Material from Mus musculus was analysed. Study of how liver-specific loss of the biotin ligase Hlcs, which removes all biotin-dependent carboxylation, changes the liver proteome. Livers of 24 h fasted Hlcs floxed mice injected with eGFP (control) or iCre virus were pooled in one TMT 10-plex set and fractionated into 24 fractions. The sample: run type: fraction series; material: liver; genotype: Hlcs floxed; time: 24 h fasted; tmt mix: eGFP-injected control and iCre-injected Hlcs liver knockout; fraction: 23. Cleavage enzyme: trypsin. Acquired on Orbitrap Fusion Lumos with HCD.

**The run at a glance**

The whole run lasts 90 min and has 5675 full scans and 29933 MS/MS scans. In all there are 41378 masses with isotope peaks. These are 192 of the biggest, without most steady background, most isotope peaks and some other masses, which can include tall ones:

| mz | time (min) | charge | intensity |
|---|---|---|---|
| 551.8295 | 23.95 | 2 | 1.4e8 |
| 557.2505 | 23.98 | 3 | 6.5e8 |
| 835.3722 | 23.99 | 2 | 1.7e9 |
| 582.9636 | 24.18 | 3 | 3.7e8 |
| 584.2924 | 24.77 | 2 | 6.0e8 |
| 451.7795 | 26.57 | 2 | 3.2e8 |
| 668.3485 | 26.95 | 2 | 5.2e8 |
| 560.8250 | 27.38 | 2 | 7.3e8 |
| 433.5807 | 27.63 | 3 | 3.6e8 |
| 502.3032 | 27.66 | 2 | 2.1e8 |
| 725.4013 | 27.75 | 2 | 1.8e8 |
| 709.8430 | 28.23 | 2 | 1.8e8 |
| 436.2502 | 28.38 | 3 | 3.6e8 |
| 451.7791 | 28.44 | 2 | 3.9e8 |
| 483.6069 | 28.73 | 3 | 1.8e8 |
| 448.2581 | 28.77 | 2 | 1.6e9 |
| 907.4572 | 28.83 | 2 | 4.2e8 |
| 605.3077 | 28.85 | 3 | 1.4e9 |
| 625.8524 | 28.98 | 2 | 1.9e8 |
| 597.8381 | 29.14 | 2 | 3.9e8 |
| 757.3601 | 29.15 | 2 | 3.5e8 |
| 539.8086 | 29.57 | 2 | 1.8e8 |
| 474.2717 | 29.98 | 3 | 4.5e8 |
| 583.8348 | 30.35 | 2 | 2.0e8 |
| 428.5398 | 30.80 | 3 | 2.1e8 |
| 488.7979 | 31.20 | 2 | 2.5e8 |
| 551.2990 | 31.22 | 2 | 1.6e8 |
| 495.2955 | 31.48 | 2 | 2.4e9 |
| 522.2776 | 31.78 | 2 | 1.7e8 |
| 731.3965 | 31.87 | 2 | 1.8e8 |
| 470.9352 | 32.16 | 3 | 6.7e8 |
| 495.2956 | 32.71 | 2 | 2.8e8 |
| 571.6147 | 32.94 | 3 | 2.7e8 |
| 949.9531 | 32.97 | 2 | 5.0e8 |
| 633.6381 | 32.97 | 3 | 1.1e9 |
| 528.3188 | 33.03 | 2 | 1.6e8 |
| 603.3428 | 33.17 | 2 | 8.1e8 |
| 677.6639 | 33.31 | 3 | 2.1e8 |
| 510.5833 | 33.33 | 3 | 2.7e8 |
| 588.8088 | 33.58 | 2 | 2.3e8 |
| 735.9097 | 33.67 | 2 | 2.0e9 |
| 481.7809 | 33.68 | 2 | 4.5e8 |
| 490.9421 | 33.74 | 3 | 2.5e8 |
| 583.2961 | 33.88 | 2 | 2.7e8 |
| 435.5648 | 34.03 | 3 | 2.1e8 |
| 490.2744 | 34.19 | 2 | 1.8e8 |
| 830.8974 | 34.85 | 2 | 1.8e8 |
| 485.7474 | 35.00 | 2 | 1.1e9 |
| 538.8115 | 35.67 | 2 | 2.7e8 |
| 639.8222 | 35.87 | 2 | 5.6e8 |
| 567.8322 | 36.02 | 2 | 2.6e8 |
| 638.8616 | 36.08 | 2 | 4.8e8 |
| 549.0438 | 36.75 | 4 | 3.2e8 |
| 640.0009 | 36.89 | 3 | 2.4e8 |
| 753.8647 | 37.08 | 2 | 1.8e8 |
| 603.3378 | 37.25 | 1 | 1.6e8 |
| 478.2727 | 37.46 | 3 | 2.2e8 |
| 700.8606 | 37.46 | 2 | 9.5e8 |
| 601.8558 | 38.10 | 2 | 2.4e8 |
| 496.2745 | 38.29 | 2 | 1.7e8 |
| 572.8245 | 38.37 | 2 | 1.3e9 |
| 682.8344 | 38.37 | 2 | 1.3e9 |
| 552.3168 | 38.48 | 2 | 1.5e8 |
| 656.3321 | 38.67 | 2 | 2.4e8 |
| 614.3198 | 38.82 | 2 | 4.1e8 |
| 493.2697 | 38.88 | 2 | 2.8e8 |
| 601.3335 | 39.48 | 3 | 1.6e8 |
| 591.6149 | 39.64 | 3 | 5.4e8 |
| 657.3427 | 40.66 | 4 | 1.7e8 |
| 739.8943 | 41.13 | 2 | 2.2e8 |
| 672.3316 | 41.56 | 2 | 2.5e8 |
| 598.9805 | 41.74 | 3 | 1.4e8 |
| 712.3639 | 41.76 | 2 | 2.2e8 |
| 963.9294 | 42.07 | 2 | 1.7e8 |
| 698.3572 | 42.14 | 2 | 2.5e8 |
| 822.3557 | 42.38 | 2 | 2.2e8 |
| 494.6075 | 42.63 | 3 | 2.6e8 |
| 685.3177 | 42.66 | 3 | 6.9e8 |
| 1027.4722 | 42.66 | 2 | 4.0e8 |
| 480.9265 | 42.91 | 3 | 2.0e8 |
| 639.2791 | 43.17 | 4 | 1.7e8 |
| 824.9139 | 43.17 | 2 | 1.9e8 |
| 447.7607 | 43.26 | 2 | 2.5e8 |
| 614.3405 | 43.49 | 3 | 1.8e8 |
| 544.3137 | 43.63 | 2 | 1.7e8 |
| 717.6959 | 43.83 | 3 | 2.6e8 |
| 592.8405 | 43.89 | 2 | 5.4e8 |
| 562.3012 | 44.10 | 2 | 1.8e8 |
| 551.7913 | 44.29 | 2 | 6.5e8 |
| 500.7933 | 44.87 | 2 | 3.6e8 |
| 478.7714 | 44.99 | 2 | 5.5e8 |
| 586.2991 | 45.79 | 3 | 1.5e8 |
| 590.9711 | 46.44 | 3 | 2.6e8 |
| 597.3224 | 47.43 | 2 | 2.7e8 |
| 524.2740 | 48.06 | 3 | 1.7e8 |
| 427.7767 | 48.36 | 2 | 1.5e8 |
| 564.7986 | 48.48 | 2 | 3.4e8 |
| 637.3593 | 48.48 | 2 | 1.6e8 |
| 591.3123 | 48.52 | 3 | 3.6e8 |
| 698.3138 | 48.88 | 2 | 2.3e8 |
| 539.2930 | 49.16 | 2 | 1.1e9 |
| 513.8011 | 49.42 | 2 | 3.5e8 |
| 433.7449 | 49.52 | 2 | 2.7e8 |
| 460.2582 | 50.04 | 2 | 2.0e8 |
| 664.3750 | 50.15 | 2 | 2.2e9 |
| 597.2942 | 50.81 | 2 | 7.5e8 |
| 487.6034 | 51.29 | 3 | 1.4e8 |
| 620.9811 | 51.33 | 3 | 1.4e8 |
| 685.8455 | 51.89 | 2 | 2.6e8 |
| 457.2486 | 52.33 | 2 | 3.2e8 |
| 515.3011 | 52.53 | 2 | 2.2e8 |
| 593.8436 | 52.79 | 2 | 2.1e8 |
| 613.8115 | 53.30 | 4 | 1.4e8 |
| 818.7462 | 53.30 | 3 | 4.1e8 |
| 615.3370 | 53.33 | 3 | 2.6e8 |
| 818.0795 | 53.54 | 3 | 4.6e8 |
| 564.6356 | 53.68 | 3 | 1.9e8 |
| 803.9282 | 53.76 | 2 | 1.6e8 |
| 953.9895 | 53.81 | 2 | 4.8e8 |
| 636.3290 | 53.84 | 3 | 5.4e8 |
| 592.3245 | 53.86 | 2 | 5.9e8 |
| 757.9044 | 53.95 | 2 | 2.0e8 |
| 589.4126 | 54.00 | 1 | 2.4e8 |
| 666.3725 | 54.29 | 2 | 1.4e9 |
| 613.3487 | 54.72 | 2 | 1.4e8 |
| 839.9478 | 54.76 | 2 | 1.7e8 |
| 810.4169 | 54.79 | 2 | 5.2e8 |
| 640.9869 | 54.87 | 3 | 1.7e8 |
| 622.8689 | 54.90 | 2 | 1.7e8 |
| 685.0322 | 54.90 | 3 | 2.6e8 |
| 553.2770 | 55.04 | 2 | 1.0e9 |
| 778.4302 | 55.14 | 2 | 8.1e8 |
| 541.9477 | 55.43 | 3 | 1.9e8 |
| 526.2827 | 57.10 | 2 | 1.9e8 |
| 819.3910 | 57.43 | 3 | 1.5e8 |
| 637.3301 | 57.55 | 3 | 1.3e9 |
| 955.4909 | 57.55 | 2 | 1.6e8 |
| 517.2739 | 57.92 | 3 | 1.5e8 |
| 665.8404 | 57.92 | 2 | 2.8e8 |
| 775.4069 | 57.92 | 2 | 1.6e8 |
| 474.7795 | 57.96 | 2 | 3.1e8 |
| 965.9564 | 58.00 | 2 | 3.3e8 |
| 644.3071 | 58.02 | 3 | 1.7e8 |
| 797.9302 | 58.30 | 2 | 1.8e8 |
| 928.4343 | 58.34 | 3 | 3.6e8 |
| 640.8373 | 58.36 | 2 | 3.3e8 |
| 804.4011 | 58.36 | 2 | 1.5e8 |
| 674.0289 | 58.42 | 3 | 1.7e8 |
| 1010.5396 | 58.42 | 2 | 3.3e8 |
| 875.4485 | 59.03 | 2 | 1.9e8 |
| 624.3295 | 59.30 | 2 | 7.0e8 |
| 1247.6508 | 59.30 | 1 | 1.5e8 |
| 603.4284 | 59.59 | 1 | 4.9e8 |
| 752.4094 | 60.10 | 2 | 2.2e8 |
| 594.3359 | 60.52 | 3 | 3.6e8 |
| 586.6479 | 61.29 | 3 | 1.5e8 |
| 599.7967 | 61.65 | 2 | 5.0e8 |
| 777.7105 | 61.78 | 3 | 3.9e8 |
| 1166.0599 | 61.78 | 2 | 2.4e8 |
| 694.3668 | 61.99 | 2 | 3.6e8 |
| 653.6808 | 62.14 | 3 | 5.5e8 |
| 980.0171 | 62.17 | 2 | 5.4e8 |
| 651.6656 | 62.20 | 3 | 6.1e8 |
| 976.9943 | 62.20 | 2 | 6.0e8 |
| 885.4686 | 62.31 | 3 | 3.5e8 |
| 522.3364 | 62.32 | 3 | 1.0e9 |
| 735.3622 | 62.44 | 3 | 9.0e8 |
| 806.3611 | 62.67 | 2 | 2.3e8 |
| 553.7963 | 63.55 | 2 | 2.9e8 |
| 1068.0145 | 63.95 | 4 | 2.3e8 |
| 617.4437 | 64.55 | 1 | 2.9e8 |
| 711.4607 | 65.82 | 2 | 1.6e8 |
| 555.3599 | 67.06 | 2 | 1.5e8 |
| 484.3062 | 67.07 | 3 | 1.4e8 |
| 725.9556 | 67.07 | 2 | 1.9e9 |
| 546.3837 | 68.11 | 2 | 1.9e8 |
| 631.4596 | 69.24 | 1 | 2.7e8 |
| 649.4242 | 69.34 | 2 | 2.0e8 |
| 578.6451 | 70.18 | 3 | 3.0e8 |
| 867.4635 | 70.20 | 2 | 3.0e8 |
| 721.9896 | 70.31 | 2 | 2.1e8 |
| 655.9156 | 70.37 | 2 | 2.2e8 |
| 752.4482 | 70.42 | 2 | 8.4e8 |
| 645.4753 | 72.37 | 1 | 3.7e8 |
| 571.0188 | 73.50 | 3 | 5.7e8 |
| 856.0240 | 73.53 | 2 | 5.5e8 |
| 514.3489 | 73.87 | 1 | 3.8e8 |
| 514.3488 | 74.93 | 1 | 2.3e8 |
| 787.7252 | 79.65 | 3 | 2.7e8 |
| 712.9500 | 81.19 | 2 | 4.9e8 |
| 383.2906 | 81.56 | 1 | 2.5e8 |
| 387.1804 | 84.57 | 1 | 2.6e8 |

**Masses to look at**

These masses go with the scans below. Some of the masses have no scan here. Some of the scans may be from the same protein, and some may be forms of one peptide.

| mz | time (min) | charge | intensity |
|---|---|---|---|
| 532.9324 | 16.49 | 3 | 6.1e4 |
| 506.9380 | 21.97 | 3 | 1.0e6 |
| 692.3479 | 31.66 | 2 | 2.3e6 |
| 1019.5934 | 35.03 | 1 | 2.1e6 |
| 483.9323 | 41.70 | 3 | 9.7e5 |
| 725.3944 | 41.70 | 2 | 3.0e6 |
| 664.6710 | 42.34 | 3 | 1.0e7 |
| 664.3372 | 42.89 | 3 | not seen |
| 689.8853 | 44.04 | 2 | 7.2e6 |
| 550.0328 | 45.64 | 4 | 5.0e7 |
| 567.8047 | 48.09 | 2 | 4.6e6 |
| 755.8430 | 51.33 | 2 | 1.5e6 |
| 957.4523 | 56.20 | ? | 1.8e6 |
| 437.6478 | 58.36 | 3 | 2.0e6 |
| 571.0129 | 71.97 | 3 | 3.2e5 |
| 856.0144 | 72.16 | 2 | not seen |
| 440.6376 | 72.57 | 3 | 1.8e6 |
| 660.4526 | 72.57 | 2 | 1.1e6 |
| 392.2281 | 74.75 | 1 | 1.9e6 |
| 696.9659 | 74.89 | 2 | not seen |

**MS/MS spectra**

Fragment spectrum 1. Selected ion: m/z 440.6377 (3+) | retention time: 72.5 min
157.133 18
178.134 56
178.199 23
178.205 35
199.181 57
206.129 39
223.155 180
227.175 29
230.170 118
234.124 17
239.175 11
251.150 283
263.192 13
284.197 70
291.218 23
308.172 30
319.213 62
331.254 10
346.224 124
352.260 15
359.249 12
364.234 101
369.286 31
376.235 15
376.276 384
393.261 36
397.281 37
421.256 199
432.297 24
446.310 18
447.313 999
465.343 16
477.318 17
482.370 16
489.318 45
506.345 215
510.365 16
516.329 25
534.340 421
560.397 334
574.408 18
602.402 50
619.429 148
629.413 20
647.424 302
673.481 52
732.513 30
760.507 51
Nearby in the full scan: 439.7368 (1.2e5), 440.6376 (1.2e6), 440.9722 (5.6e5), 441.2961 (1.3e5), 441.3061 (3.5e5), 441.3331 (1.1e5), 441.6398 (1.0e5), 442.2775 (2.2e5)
Best candidate: HLLGLLLIAK[+229.1629] (prob. 99%)
Source protein: Peroxisomal carnitine O-octanoyltransferase (Crot, Q9DC50)
Fragment assignments: 447.31 = y2; 534.34 = b5; 376.28 = y1; 560.40 = y3; 647.42 = b6; 251.15 = b2; 506.35 = a5; 421.26 = b4; 223.16 = a2; 619.43 = a6; 346.22 = b3-H2O; 230.17 = cleaved tag; 364.23 = b3; 284.20 = LLG internal; 199.18 = LL-CO internal; 673.48 = y4; 760.51 = b7; 397.28 = LLGL internal; 393.26 = a4; 732.51 = a7; 227.18 = LL internal; 516.33 = b5-H2O; 629.41 = b6-H2O; 359.25 = y1-NH3

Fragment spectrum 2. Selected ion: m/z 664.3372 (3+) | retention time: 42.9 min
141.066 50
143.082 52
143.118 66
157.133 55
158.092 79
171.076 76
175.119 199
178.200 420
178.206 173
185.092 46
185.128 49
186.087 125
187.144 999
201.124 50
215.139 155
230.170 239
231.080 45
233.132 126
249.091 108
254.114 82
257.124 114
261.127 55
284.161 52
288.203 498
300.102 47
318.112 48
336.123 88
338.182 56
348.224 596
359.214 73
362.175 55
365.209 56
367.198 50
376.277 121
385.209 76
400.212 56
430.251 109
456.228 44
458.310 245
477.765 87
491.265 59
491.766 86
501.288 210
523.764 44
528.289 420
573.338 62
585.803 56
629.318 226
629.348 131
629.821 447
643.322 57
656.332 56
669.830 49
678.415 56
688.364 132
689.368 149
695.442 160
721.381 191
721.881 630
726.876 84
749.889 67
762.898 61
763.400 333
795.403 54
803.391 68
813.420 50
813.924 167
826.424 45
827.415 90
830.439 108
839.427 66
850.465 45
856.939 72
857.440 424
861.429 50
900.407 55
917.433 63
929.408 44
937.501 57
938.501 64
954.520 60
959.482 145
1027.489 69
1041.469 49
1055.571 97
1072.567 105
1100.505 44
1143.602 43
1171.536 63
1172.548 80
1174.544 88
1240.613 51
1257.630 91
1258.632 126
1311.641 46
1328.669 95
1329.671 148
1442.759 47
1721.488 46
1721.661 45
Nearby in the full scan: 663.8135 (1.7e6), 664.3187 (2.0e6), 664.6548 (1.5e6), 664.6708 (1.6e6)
Best candidate: [+229.1629]-EAAQVDMVNDGVEDLR at M+1 (prob. 90%)
Source protein: Glutathione S-transferase P 2 (Gstp2, P46425)
Fragment assignments: 288.20 = y2; 230.17 = cleaved tag; 501.29 = b3; 175.12 = y1; 689.37 = y6 isotope; 688.36 = y6; 629.35 = b4; 430.25 = b2; 158.09 = y1-NH3; 359.21 = b1; 803.39 = y7; 917.43 = y8; 900.41 = y8-NH3; 826.42 = b6-NH3

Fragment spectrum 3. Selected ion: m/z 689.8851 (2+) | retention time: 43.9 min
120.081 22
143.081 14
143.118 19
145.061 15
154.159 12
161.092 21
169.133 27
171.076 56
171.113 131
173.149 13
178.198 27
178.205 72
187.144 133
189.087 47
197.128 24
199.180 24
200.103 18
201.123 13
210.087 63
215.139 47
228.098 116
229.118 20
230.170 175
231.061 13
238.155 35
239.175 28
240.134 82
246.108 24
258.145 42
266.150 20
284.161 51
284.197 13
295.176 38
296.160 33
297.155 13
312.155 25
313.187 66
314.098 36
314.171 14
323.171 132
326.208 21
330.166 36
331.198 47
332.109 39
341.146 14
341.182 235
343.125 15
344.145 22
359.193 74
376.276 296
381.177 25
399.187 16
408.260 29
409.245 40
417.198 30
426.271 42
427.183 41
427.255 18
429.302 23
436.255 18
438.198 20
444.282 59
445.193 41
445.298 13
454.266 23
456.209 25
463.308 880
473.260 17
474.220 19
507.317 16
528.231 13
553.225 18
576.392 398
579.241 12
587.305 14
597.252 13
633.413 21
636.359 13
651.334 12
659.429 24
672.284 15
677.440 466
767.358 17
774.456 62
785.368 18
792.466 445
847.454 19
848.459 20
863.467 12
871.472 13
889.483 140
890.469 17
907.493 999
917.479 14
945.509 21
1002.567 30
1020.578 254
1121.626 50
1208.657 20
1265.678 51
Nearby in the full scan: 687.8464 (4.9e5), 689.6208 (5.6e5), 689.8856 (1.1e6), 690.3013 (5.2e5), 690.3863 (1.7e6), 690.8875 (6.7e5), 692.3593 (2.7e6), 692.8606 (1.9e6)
Best candidate: IGSTIDDTISK[+229.1629] (prob. 99%)
Source protein: Clathrin interactor 1 (Clint1, Q99KN9)
Fragment assignments: 907.49 = y6; 463.31 = y2; 677.44 = y4; 792.47 = y5; 576.39 = y3; 376.28 = y1; 1020.58 = y7; 341.18 = b4-H2O; 230.17 = cleaved tag; 889.48 = y6-H2O; 187.14 = TI-CO internal; 171.11 = b2; 228.10 = GST-H2O internal; 240.13 = b3-H2O; 359.19 = b4; 774.46 = y5-H2O; 171.08 = ST-H2O internal; 1265.68 = y10; 1121.63 = y8; 215.14 = TI internal; 331.20 = a4; 189.09 = ST internal; 258.15 = b3; 445.19 = TIDD internal; 332.11 = DDT internal; 314.10 = DDT-H2O internal; 330.17 = TID internal; 417.20 = STID internal; 1002.57 = y7-H2O; 312.16 = TID-H2O internal; 197.13 = TI-H2O internal; 659.43 = y4-H2O; 246.11 = GST internal; 454.27 = b5-H2O; 344.15 = IDD internal; 161.09 = ST-CO internal; 229.12 = ID internal; 1208.66 = y9; 143.12 = a2; 785.37 = b8-H2O; 890.47 = y6-NH3; 145.06 = GS internal; 587.31 = b6; 231.06 = DD internal; 445.30 = y2-H2O; 201.12 = IS internal

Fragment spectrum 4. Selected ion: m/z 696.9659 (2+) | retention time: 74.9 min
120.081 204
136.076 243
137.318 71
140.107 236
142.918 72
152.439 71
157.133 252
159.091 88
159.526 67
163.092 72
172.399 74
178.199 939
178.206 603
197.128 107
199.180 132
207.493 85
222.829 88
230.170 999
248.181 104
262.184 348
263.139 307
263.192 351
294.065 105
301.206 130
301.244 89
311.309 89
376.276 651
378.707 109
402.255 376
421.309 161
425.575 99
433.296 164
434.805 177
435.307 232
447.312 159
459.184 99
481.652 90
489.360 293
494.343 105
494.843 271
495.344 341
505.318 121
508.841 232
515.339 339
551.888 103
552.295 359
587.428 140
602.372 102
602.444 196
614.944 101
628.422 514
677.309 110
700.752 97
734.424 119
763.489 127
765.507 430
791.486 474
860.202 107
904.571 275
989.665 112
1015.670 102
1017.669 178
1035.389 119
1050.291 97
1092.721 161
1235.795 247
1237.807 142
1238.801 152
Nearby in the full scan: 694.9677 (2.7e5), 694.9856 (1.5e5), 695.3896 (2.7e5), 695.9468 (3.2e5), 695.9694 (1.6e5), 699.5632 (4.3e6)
Best candidate: [+229.1629]-ATLLYLLK[+229.1629] (prob. 99%)
Source protein: Rho GTPase-activating protein 45 (Arhgap45, Q3TBD2)
Fragment assignments: 230.17 = cleaved tag; 376.28 = y1; 628.42 = b4; 791.49 = b5; 765.51 = y4; 402.26 = b2; 515.34 = b3; 489.36 = y2; 904.57 = b6; 136.08 = Y immonium; 602.44 = y3; 1092.72 = y7; 301.21 = b1; 763.49 = a5

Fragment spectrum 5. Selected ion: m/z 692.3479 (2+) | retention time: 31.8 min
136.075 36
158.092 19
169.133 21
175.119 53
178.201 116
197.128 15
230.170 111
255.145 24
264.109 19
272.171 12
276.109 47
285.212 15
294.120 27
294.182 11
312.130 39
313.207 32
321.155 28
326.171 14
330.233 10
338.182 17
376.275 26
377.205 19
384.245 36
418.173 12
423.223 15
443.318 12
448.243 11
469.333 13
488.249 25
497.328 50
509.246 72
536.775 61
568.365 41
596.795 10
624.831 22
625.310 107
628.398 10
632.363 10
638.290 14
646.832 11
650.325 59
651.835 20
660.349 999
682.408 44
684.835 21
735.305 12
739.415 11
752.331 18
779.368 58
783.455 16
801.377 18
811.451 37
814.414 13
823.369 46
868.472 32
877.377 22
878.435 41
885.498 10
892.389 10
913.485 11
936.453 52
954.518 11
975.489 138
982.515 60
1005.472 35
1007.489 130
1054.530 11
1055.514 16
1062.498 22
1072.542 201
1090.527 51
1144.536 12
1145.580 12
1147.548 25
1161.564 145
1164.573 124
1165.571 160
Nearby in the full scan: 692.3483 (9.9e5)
Best candidate: [+229.1629]-M[+15.9949]ALANEGNYR (prob. 90%)
Source protein: Glutamine-dependent NAD(+) synthetase (Nadsyn1, Q711T7)
Fragment assignments: 660.35 = prec-CH4SO++; 1007.49 = y9; 230.17 = cleaved tag; 509.25 = y4; 982.52 = b8-CH4SO; 175.12 = y1; 936.45 = y8; 497.33 = b3-CH4SO; 823.37 = y7; 682.41 = b5-CH4SO; 568.37 = b4-CH4SO; 811.45 = b6-CH4SO; 384.25 = b2-CH4SO; 136.08 = Y immonium; 868.47 = b7-CH4SO; 321.16 = y2-NH3; 377.21 = b1; 158.09 = y1-NH3; 752.33 = y6; 338.18 = y2; 638.29 = y5; 1145.58 = b9-CH4SO; 735.31 = y6-NH3; 448.24 = b2; 632.36 = b4

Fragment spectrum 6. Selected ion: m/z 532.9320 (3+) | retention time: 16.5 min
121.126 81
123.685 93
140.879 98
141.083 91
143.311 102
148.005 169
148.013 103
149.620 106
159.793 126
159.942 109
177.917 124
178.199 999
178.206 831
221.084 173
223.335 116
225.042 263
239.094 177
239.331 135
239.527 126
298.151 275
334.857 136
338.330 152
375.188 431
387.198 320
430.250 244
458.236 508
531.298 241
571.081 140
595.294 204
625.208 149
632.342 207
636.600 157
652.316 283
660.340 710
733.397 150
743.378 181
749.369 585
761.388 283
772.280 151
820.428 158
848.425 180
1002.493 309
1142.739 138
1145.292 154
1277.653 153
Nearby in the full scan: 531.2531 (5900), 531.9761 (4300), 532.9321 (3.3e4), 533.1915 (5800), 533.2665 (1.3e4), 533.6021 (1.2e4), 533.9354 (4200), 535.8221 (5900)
Best candidate: [+229.1629]-AETETSPGHAPDR (prob. 99%)
Source protein: Transmembrane protein 51 (Tmem51, Q99LG1)
Fragment assignments: 660.34 = b4; 749.37 = y7; 458.24 = y4; 375.19 = y7++; 387.20 = y3; 1002.49 = b8; 652.32 = y6; 761.39 = b5; 298.15 = y5++; 430.25 = b2; 531.30 = b3; 632.34 = a4; 595.29 = y5; 743.38 = b5-H2O; 848.43 = b6; 820.43 = a6; 733.40 = a5

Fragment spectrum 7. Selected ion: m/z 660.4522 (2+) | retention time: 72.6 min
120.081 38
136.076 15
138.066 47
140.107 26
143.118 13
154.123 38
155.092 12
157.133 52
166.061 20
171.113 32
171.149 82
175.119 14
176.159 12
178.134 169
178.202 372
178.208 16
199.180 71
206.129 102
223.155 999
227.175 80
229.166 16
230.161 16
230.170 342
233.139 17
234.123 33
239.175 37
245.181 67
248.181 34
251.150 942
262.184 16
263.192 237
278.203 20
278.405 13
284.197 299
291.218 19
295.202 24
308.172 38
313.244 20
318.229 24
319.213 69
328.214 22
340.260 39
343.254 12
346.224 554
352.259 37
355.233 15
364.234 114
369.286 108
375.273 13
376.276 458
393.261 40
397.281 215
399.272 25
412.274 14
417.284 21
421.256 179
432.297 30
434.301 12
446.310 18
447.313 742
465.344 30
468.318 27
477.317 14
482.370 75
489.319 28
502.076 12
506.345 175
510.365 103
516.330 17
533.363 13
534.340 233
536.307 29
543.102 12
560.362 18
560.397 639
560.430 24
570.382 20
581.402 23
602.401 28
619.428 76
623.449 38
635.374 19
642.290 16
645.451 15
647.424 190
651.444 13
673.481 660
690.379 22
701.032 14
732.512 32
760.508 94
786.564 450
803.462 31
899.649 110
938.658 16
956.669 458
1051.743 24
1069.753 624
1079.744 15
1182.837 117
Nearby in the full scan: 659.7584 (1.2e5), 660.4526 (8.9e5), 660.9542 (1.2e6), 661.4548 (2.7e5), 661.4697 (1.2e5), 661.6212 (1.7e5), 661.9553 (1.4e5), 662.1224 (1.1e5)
Same neutral mass as scan 1, in a different charge state and at about the same time. Shared peaks include that scan's b4, b5, b6, b7, y1, y2, y3 and y4.
Best candidate: HLLGLLLIAK[+229.1629] (prob. 99%)
Source protein: Peroxisomal carnitine O-octanoyltransferase (Crot, Q9DC50)
Fragment assignments: 223.16 = a2; 251.15 = b2; 447.31 = y2; 673.48 = y4; 560.40 = y3; 1069.75 = y8; 346.22 = b3-H2O; 956.67 = y7; 376.28 = y1; 786.56 = y5; 230.17 = cleaved tag; 284.20 = LLG internal; 534.34 = b5; 397.28 = LLGL internal; 647.42 = b6; 421.26 = b4; 506.35 = a5; 1182.84 = y9; 364.23 = b3; 899.65 = y6; 760.51 = b7; 227.18 = LL internal; 619.43 = a6; 199.18 = LL-CO internal; 393.26 = a4; 340.26 = LLL internal; 732.51 = a7; 171.11 = LG internal; 233.14 = b2-H2O; 516.33 = b5-H2O; 651.44 = prec-H2O++; 143.12 = LG-CO internal

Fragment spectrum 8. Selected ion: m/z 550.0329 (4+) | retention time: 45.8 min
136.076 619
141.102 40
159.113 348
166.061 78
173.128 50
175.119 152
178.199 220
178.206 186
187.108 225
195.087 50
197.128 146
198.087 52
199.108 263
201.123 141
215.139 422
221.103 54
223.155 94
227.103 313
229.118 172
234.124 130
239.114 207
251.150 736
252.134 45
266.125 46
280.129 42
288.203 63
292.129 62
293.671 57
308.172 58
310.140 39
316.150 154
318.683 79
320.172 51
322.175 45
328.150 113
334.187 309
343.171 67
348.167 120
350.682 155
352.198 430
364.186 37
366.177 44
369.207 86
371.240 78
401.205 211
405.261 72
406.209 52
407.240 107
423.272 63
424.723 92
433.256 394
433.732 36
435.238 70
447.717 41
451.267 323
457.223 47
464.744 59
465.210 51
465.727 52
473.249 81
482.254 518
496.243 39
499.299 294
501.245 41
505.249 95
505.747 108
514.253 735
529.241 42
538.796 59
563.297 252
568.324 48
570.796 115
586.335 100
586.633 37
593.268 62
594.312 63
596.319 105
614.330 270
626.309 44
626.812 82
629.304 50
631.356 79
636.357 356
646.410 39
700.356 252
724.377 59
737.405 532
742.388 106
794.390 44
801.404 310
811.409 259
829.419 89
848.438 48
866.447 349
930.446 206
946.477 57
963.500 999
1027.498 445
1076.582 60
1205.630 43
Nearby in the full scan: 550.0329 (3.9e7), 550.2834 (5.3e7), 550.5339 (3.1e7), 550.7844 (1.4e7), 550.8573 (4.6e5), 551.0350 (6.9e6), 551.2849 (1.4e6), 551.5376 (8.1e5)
Best candidate: no confident match

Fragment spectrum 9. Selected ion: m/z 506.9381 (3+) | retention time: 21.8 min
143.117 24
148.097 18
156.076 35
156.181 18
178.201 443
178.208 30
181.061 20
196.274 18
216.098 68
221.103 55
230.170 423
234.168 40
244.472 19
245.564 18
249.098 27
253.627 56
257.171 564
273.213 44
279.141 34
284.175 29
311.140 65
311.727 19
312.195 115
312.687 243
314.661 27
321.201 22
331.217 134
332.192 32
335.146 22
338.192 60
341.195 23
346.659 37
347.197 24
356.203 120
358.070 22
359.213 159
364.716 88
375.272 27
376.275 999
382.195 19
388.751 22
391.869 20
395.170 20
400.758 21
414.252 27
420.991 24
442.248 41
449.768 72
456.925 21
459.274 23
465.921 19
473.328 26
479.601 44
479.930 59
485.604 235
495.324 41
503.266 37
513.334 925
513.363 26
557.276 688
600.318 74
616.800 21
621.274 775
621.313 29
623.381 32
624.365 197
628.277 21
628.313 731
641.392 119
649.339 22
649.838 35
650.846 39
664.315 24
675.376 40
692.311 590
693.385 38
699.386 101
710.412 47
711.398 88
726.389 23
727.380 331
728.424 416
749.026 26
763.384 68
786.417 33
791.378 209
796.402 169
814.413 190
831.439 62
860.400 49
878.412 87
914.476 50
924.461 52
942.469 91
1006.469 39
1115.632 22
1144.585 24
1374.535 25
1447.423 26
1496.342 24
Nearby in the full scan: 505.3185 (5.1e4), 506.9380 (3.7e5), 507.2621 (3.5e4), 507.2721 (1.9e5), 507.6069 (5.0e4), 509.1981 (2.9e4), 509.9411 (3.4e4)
Best candidate: [+229.1629]-EM[+15.9949]DAVSQHK[+229.1629] (prob. 99%)
Source protein: Stalled ribosome sensor GCN1 (Gcn1, E9PVA8)
Fragment assignments: 376.28 = y1; 513.33 = y2; 621.27 = b3; 628.31 = b4-CH4SO; 557.28 = b3-CH4SO; 692.31 = b4; 257.17 = y2++; 230.17 = cleaved tag; 728.42 = y4; 727.38 = b5-CH4SO; 312.69 = y3-NH3++; 485.60 = prec-CH4SO+++; 791.38 = b5; 624.37 = y3-NH3; 814.41 = b6-CH4SO; 359.21 = b1; 331.22 = a1; 356.20 = y4-NH3++; 641.39 = y3; 942.47 = b7-CH4SO; 364.72 = y4++; 711.40 = y4-NH3; 878.41 = b6; 449.77 = y6++; 763.38 = a5; 216.10 = SQ internal; 860.40 = b6-H2O; 710.41 = y4-H2O; 442.25 = b2-CH4SO; 495.32 = y2-H2O; 1006.47 = b7; 623.38 = y3-H2O; 414.25 = y5++; 664.32 = a4; 321.20 = y3++

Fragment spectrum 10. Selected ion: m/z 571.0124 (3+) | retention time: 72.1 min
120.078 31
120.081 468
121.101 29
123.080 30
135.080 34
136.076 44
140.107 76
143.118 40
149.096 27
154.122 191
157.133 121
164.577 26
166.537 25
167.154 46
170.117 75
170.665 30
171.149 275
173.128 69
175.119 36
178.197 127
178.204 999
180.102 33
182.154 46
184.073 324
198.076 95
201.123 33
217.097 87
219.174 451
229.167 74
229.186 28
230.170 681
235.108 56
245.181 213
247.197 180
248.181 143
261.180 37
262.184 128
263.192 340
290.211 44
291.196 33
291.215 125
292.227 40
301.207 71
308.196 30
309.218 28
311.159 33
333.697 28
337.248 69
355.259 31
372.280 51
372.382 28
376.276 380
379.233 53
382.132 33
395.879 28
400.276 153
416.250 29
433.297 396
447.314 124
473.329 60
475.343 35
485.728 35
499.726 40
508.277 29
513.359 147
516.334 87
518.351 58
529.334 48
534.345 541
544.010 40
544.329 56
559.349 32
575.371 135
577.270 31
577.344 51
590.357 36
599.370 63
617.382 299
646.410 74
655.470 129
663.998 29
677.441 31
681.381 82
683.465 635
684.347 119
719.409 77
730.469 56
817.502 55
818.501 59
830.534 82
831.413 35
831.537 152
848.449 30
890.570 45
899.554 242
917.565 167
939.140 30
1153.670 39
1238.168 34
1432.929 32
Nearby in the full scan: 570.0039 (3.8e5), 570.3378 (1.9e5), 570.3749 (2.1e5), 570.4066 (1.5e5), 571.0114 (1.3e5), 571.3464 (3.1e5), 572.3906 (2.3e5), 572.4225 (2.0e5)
Best candidate: [+229.1629]-AVLGIFSLM[+15.9949]TGK[+229.1629] (prob. 99%)
Source protein: Glutamine-dependent NAD(+) synthetase (Nadsyn1, Q711T7)
Fragment assignments: 230.17 = cleaved tag; 683.47 = b5; 534.35 = y3; 120.08 = F immonium; 433.30 = y2; 376.28 = y1; 617.38 = y4-CH4SO; 899.55 = b7-H2O; 917.57 = b7; 400.28 = b2; 513.36 = b3; 655.47 = a5; 516.33 = y3-H2O; 681.38 = y4; 830.53 = b6; 301.21 = b1; 730.47 = y5-CH4SO; 817.50 = y6-CH4SO; 372.28 = a2

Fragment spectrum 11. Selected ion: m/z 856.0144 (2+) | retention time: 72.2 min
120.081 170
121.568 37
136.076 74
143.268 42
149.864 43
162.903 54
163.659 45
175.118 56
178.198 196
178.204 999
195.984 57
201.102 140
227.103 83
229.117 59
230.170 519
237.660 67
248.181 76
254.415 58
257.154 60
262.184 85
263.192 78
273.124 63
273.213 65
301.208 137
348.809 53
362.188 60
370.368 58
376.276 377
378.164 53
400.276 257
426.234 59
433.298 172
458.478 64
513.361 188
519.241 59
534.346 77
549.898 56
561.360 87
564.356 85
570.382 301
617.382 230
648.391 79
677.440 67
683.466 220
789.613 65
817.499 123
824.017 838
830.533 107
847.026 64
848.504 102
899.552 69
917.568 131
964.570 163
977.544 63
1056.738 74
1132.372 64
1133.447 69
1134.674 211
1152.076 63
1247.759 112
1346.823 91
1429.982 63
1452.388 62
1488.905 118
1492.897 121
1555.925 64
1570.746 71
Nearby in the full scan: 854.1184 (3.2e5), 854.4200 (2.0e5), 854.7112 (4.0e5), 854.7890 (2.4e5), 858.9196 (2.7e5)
The same neutral mass as scan 10, at another charge and at about the same time. The peaks in common include that scan's b2, b3, b5, b6, b7, y1, y2 and y3.
Best candidate: [+229.1629]-AVLGIFSLM[+15.9949]TGK[+229.1629] (prob. 99%)
Source protein: Glutamine-dependent NAD(+) synthetase (Nadsyn1, Q711T7)
Fragment assignments: 824.02 = prec-CH4SO++; 230.17 = cleaved tag; 376.28 = y1; 570.38 = b4; 400.28 = b2; 617.38 = y4-CH4SO; 683.47 = b5; 1134.67 = y9-CH4SO; 513.36 = b3; 433.30 = y2; 120.08 = F immonium; 964.57 = y7-CH4SO; 301.21 = b1; 917.57 = b7; 817.50 = y6-CH4SO; 1247.76 = y10-CH4SO; 830.53 = b6; 1346.82 = y11-CH4SO; 534.35 = y3; 899.55 = b7-H2O; 273.21 = a1
Likely co-fragmented peptide: [+229.1629]-FLASVSTVLTSK[+229.1629], 2+, precursor 856.02. Ions: 561.36 = b3; 564.36 = y3; 648.39 = b4; 677.44 = y4

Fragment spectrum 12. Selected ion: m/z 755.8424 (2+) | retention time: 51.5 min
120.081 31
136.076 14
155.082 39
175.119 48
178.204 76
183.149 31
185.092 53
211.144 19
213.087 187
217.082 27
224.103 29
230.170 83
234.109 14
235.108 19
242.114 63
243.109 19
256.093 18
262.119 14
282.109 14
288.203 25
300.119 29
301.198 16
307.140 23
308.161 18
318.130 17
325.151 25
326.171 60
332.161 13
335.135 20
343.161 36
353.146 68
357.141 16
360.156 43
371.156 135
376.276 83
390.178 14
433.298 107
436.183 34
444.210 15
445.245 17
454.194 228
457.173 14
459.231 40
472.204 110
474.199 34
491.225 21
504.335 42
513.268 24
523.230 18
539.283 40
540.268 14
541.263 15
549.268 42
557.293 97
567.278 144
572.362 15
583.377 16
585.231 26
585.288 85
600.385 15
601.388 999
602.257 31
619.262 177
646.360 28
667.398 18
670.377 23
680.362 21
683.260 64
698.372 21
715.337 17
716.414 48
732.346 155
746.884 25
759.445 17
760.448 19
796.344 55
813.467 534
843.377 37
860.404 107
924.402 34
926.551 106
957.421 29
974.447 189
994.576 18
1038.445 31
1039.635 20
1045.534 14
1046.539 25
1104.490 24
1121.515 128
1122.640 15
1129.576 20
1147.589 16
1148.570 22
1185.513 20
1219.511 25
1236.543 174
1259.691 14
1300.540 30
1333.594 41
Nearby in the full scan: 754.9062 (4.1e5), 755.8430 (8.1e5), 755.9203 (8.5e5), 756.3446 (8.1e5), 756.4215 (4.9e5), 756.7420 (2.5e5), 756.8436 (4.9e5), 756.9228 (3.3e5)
Best candidate: LPDFNQIC[+57.0215]SNM[+15.9949]R (prob. 90%)
Source protein: Mitochondrial-processing peptidase subunit beta (Pmpcb, Q9CXT8)
Fragment assignments: 454.19 = y7-NH3++; 974.45 = y8-CH4SO; 619.26 = y5-CH4SO; 1236.54 = y10-CH4SO; 732.35 = y6-CH4SO; 1121.52 = y9-CH4SO; 860.40 = y7-CH4SO; 683.26 = y5; 326.17 = b3; 796.34 = y6; 175.12 = y1; 1333.59 = y11-CH4SO; 459.23 = y4-CH4SO; 924.40 = y7; 120.08 = F immonium; 1038.45 = y8; 183.15 = a2; 1300.54 = y10; 1185.51 = y9; 211.14 = b2; 308.16 = b3-H2O; 523.23 = y4; 715.34 = b6

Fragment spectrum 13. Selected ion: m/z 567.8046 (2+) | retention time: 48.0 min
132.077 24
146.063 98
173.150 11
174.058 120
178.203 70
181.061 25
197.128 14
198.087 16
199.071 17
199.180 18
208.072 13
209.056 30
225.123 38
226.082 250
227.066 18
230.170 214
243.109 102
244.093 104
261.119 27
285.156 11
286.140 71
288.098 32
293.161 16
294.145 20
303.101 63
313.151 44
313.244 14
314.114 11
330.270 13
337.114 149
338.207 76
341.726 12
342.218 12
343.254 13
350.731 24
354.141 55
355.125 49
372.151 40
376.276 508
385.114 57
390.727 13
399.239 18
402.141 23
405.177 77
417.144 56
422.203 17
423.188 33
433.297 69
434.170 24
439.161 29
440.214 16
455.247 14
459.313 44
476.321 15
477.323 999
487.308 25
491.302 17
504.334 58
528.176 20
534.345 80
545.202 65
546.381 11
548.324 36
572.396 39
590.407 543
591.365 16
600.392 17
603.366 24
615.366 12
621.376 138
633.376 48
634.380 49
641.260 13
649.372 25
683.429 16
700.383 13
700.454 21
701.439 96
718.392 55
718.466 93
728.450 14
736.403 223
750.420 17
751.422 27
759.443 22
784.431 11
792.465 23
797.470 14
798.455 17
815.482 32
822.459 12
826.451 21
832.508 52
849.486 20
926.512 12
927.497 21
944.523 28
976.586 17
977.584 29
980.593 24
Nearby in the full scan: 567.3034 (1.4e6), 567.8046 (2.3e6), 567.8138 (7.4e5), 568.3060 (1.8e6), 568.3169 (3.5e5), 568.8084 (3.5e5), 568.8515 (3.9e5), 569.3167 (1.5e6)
Best candidate: [+42.0106]-MENQLTK[+229.1629] (prob. 99%)
Source protein: Peroxisomal carnitine O-octanoyltransferase (Crot, Q9DC50)
Fragment assignments: 477.32 = y2; 590.41 = y3; 376.28 = y1; 226.08 = EN-H2O internal; 230.17 = cleaved tag; 174.06 = b1; 244.09 = EN internal; 243.11 = NQ internal; 146.06 = a1; 701.44 = y4-NH3; 718.47 = y4; 545.20 = b4; 303.10 = b2; 417.14 = b3; 354.14 = ENQ-H2O internal; 832.51 = y5; 459.31 = y2-H2O; 372.15 = ENQ internal; 572.40 = y3-H2O; 815.48 = y5-NH3; 944.52 = y6-NH3; 350.73 = y4-H2O++; 700.45 = y4-H2O; 528.18 = b4-NH3; 641.26 = b5-NH3

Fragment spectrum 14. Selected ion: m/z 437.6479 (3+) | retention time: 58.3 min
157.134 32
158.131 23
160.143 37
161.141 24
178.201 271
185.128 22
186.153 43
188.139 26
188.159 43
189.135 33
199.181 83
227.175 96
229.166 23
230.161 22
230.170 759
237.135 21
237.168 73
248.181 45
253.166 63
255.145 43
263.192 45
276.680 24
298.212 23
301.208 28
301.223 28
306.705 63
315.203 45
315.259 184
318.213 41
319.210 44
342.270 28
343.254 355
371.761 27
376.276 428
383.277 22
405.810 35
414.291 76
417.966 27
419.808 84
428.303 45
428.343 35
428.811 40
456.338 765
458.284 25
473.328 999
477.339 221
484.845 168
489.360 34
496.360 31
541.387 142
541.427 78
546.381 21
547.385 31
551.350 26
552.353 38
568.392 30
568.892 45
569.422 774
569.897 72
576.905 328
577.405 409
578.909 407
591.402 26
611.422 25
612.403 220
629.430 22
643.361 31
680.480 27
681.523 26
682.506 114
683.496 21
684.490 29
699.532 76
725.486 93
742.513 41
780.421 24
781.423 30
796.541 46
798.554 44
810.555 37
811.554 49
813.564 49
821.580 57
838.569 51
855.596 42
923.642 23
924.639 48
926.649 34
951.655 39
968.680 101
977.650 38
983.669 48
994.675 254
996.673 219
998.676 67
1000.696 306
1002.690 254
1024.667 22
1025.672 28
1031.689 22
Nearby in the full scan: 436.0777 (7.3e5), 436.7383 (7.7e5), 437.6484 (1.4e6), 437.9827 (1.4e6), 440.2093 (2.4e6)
Best candidate: [+229.1629]-ILLIRPK[+229.1629] (prob. 90%)
Source protein: Glutamine-dependent NAD(+) synthetase (Nadsyn1, Q711T7) (or a close relative)
Fragment assignments: 473.33 = y2; 569.42 = b3; 456.34 = b2; 230.17 = cleaved tag; 376.28 = y1; 343.25 = b1; 612.40 = y3-NH3; 315.26 = a1; 484.85 = y6++; 682.51 = b4; 968.68 = y6; 227.18 = LL internal; 725.49 = y4-NH3; 419.81 = b5++; 199.18 = LL-CO internal; 541.43 = a3; 237.17 = y2++; 306.71 = y3-NH3++; 821.58 = b5-NH3; 838.57 = y5-NH3; 428.30 = y5++; 855.60 = y5; 742.51 = y4; 951.66 = y6-NH3; 428.34 = a2; 496.36 = LLIR internal; 371.76 = y4++; 611.42 = y3-H2O; 629.43 = y3; 383.28 = LIR internal

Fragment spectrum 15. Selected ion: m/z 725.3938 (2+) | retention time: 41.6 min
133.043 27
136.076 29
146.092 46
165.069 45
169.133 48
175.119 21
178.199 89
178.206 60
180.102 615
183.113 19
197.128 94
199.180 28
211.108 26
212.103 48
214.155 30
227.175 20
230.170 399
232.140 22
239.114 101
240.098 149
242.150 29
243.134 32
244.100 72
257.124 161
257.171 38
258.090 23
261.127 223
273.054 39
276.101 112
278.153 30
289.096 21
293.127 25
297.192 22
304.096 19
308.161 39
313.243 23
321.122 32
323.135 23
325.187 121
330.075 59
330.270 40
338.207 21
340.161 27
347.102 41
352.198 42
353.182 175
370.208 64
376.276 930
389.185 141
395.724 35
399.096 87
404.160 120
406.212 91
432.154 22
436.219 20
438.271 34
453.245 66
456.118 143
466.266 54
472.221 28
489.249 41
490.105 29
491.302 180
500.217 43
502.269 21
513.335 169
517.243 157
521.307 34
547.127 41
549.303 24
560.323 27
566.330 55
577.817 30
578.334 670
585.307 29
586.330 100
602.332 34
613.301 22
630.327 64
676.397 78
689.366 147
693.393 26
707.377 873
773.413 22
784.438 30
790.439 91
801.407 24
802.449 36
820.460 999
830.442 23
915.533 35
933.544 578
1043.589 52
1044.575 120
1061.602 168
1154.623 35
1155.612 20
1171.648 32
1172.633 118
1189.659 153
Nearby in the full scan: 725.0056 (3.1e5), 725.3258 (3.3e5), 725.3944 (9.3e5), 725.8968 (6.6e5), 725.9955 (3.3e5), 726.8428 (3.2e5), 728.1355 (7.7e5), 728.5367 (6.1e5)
Best candidate: LM[+15.9949]QQLLESDK[+229.1629] (prob. 99%)
Source protein: Stalled ribosome sensor GCN1 (Gcn1, E9PVA8)
Fragment assignments: 820.46 = y5; 376.28 = y1; 707.38 = y4; 578.33 = y3; 933.54 = y6; 230.17 = cleaved tag; 261.13 = b2; 491.30 = y2; 1061.60 = y7; 257.12 = QQ internal; 517.24 = b4; 1189.66 = y8; 689.37 = y4-H2O; 389.19 = b3; 325.19 = b3-CH4SO; 404.16 = M[+15.9949]QQ internal; 1044.58 = y7-NH3; 1172.63 = y8-NH3; 276.10 = M[+15.9949]Q internal; 586.33 = y8-H2O++; 197.13 = b2-CH4SO; 453.25 = b4-CH4SO; 630.33 = b5; 370.21 = QQL internal; 566.33 = b5-CH4SO; 1043.59 = y7-H2O; 500.22 = b4-NH3; 489.25 = a4; 802.45 = y5-H2O; 915.53 = y6-H2O; 602.33 = a5; 1171.65 = y8-H2O; 243.13 = LE internal; 214.16 = QL-CO internal; 242.15 = QL internal; 199.18 = LL-CO internal; 560.32 = y3-H2O; 693.39 = prec-CH4SO++; 613.30 = b5-NH3; 227.18 = LL internal

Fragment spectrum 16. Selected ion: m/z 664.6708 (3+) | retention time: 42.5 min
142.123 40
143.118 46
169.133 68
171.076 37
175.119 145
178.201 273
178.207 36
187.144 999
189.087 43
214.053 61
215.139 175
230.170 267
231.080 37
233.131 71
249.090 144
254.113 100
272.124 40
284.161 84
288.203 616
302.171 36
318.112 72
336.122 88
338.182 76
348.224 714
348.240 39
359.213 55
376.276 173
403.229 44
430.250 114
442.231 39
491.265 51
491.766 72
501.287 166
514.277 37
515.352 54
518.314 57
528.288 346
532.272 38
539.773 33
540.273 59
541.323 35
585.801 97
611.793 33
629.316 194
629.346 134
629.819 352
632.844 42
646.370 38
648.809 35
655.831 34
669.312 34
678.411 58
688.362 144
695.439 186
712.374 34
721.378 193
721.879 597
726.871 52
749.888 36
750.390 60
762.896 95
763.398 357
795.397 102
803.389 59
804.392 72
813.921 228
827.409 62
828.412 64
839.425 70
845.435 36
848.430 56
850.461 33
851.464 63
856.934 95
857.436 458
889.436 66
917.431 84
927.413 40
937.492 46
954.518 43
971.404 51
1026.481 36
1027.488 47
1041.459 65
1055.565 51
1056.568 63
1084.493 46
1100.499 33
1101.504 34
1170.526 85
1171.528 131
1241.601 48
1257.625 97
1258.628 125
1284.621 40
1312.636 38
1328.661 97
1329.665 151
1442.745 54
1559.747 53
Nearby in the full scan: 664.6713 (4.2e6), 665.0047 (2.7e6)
Best candidate: [+229.1629]-EAAQVDMVNDGVEDLR at M+2 (prob. 90%)
Source protein: Glutathione S-transferase P 2 (Gstp2, P46425)
Fragment assignments: 288.20 = y2; 230.17 = cleaved tag; 501.29 = b3; 175.12 = y1; 688.36 = y6; 629.35 = b4; 430.25 = b2; 917.43 = y8; 804.39 = y7 isotope; 803.39 = y7; 359.21 = b1; 403.23 = y3; 1284.62 = b10-H2O; 532.27 = y4

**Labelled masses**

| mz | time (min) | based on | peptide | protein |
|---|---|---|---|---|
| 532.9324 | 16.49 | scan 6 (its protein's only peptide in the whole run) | [+229.1629]-AETETSPGHAPDR | Tmem51 (rests on one peptide) |
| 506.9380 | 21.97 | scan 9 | [+229.1629]-EM[+15.9949]DAVSQHK[+229.1629] | Gcn1 |
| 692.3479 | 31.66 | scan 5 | [+229.1629]-M[+15.9949]ALANEGNYR | Nadsyn1 |
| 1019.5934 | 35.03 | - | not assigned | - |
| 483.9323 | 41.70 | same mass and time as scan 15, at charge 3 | LM[+15.9949]QQLLESDK[+229.1629] | Gcn1 |
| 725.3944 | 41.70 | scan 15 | LM[+15.9949]QQLLESDK[+229.1629] | Gcn1 |
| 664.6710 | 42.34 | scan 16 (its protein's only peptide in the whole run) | [+229.1629]-EAAQVDMVNDGVEDLR at M+2 | Gstp2 (rests on one peptide) |
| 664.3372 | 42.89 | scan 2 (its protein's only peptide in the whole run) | [+229.1629]-EAAQVDMVNDGVEDLR at M+1 | Gstp2 (rests on one peptide) |
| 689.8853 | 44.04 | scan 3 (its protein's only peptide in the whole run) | IGSTIDDTISK[+229.1629] | Clint1 (rests on one peptide) |
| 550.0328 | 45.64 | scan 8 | not assigned | - |
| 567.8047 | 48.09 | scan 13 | [+42.0106]-MENQLTK[+229.1629] | Crot |
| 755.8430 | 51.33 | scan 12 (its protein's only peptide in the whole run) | LPDFNQIC[+57.0215]SNM[+15.9949]R | Pmpcb (rests on one peptide) |
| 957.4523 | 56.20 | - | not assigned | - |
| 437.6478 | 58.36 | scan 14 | [+229.1629]-ILLIRPK[+229.1629] | Nadsyn1 (or a close relative) |
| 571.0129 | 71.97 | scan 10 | [+229.1629]-AVLGIFSLM[+15.9949]TGK[+229.1629] | Nadsyn1 |
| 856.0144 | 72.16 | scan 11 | [+229.1629]-AVLGIFSLM[+15.9949]TGK[+229.1629] | Nadsyn1 |
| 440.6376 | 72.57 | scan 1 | HLLGLLLIAK[+229.1629] | Crot |
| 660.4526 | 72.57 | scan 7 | HLLGLLLIAK[+229.1629] | Crot |
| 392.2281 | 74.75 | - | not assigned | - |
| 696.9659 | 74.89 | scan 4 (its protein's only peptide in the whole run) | [+229.1629]-ATLLYLLK[+229.1629] | Arhgap45 (rests on one peptide) |

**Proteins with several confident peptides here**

- Scans 1, 7 and 13: 2 peptides of Peroxisomal carnitine O-octanoyltransferase (Crot, Q9DC50). These scans cover residues 1-7 and 506-515 of its 612 residues.
- Scans 5, 10, 11 and 14: 3 peptides of Glutamine-dependent NAD(+) synthetase (Nadsyn1, Q711T7). These scans cover residues 108-124 and 453-464 of its 725 residues. 1 of the peptides could also come from a close relative.
- Scans 9 and 15: 2 peptides of Stalled ribosome sensor GCN1 (Gcn1, E9PVA8). These scans cover residues 212-220 and 1381-1390 of its 2671 residues.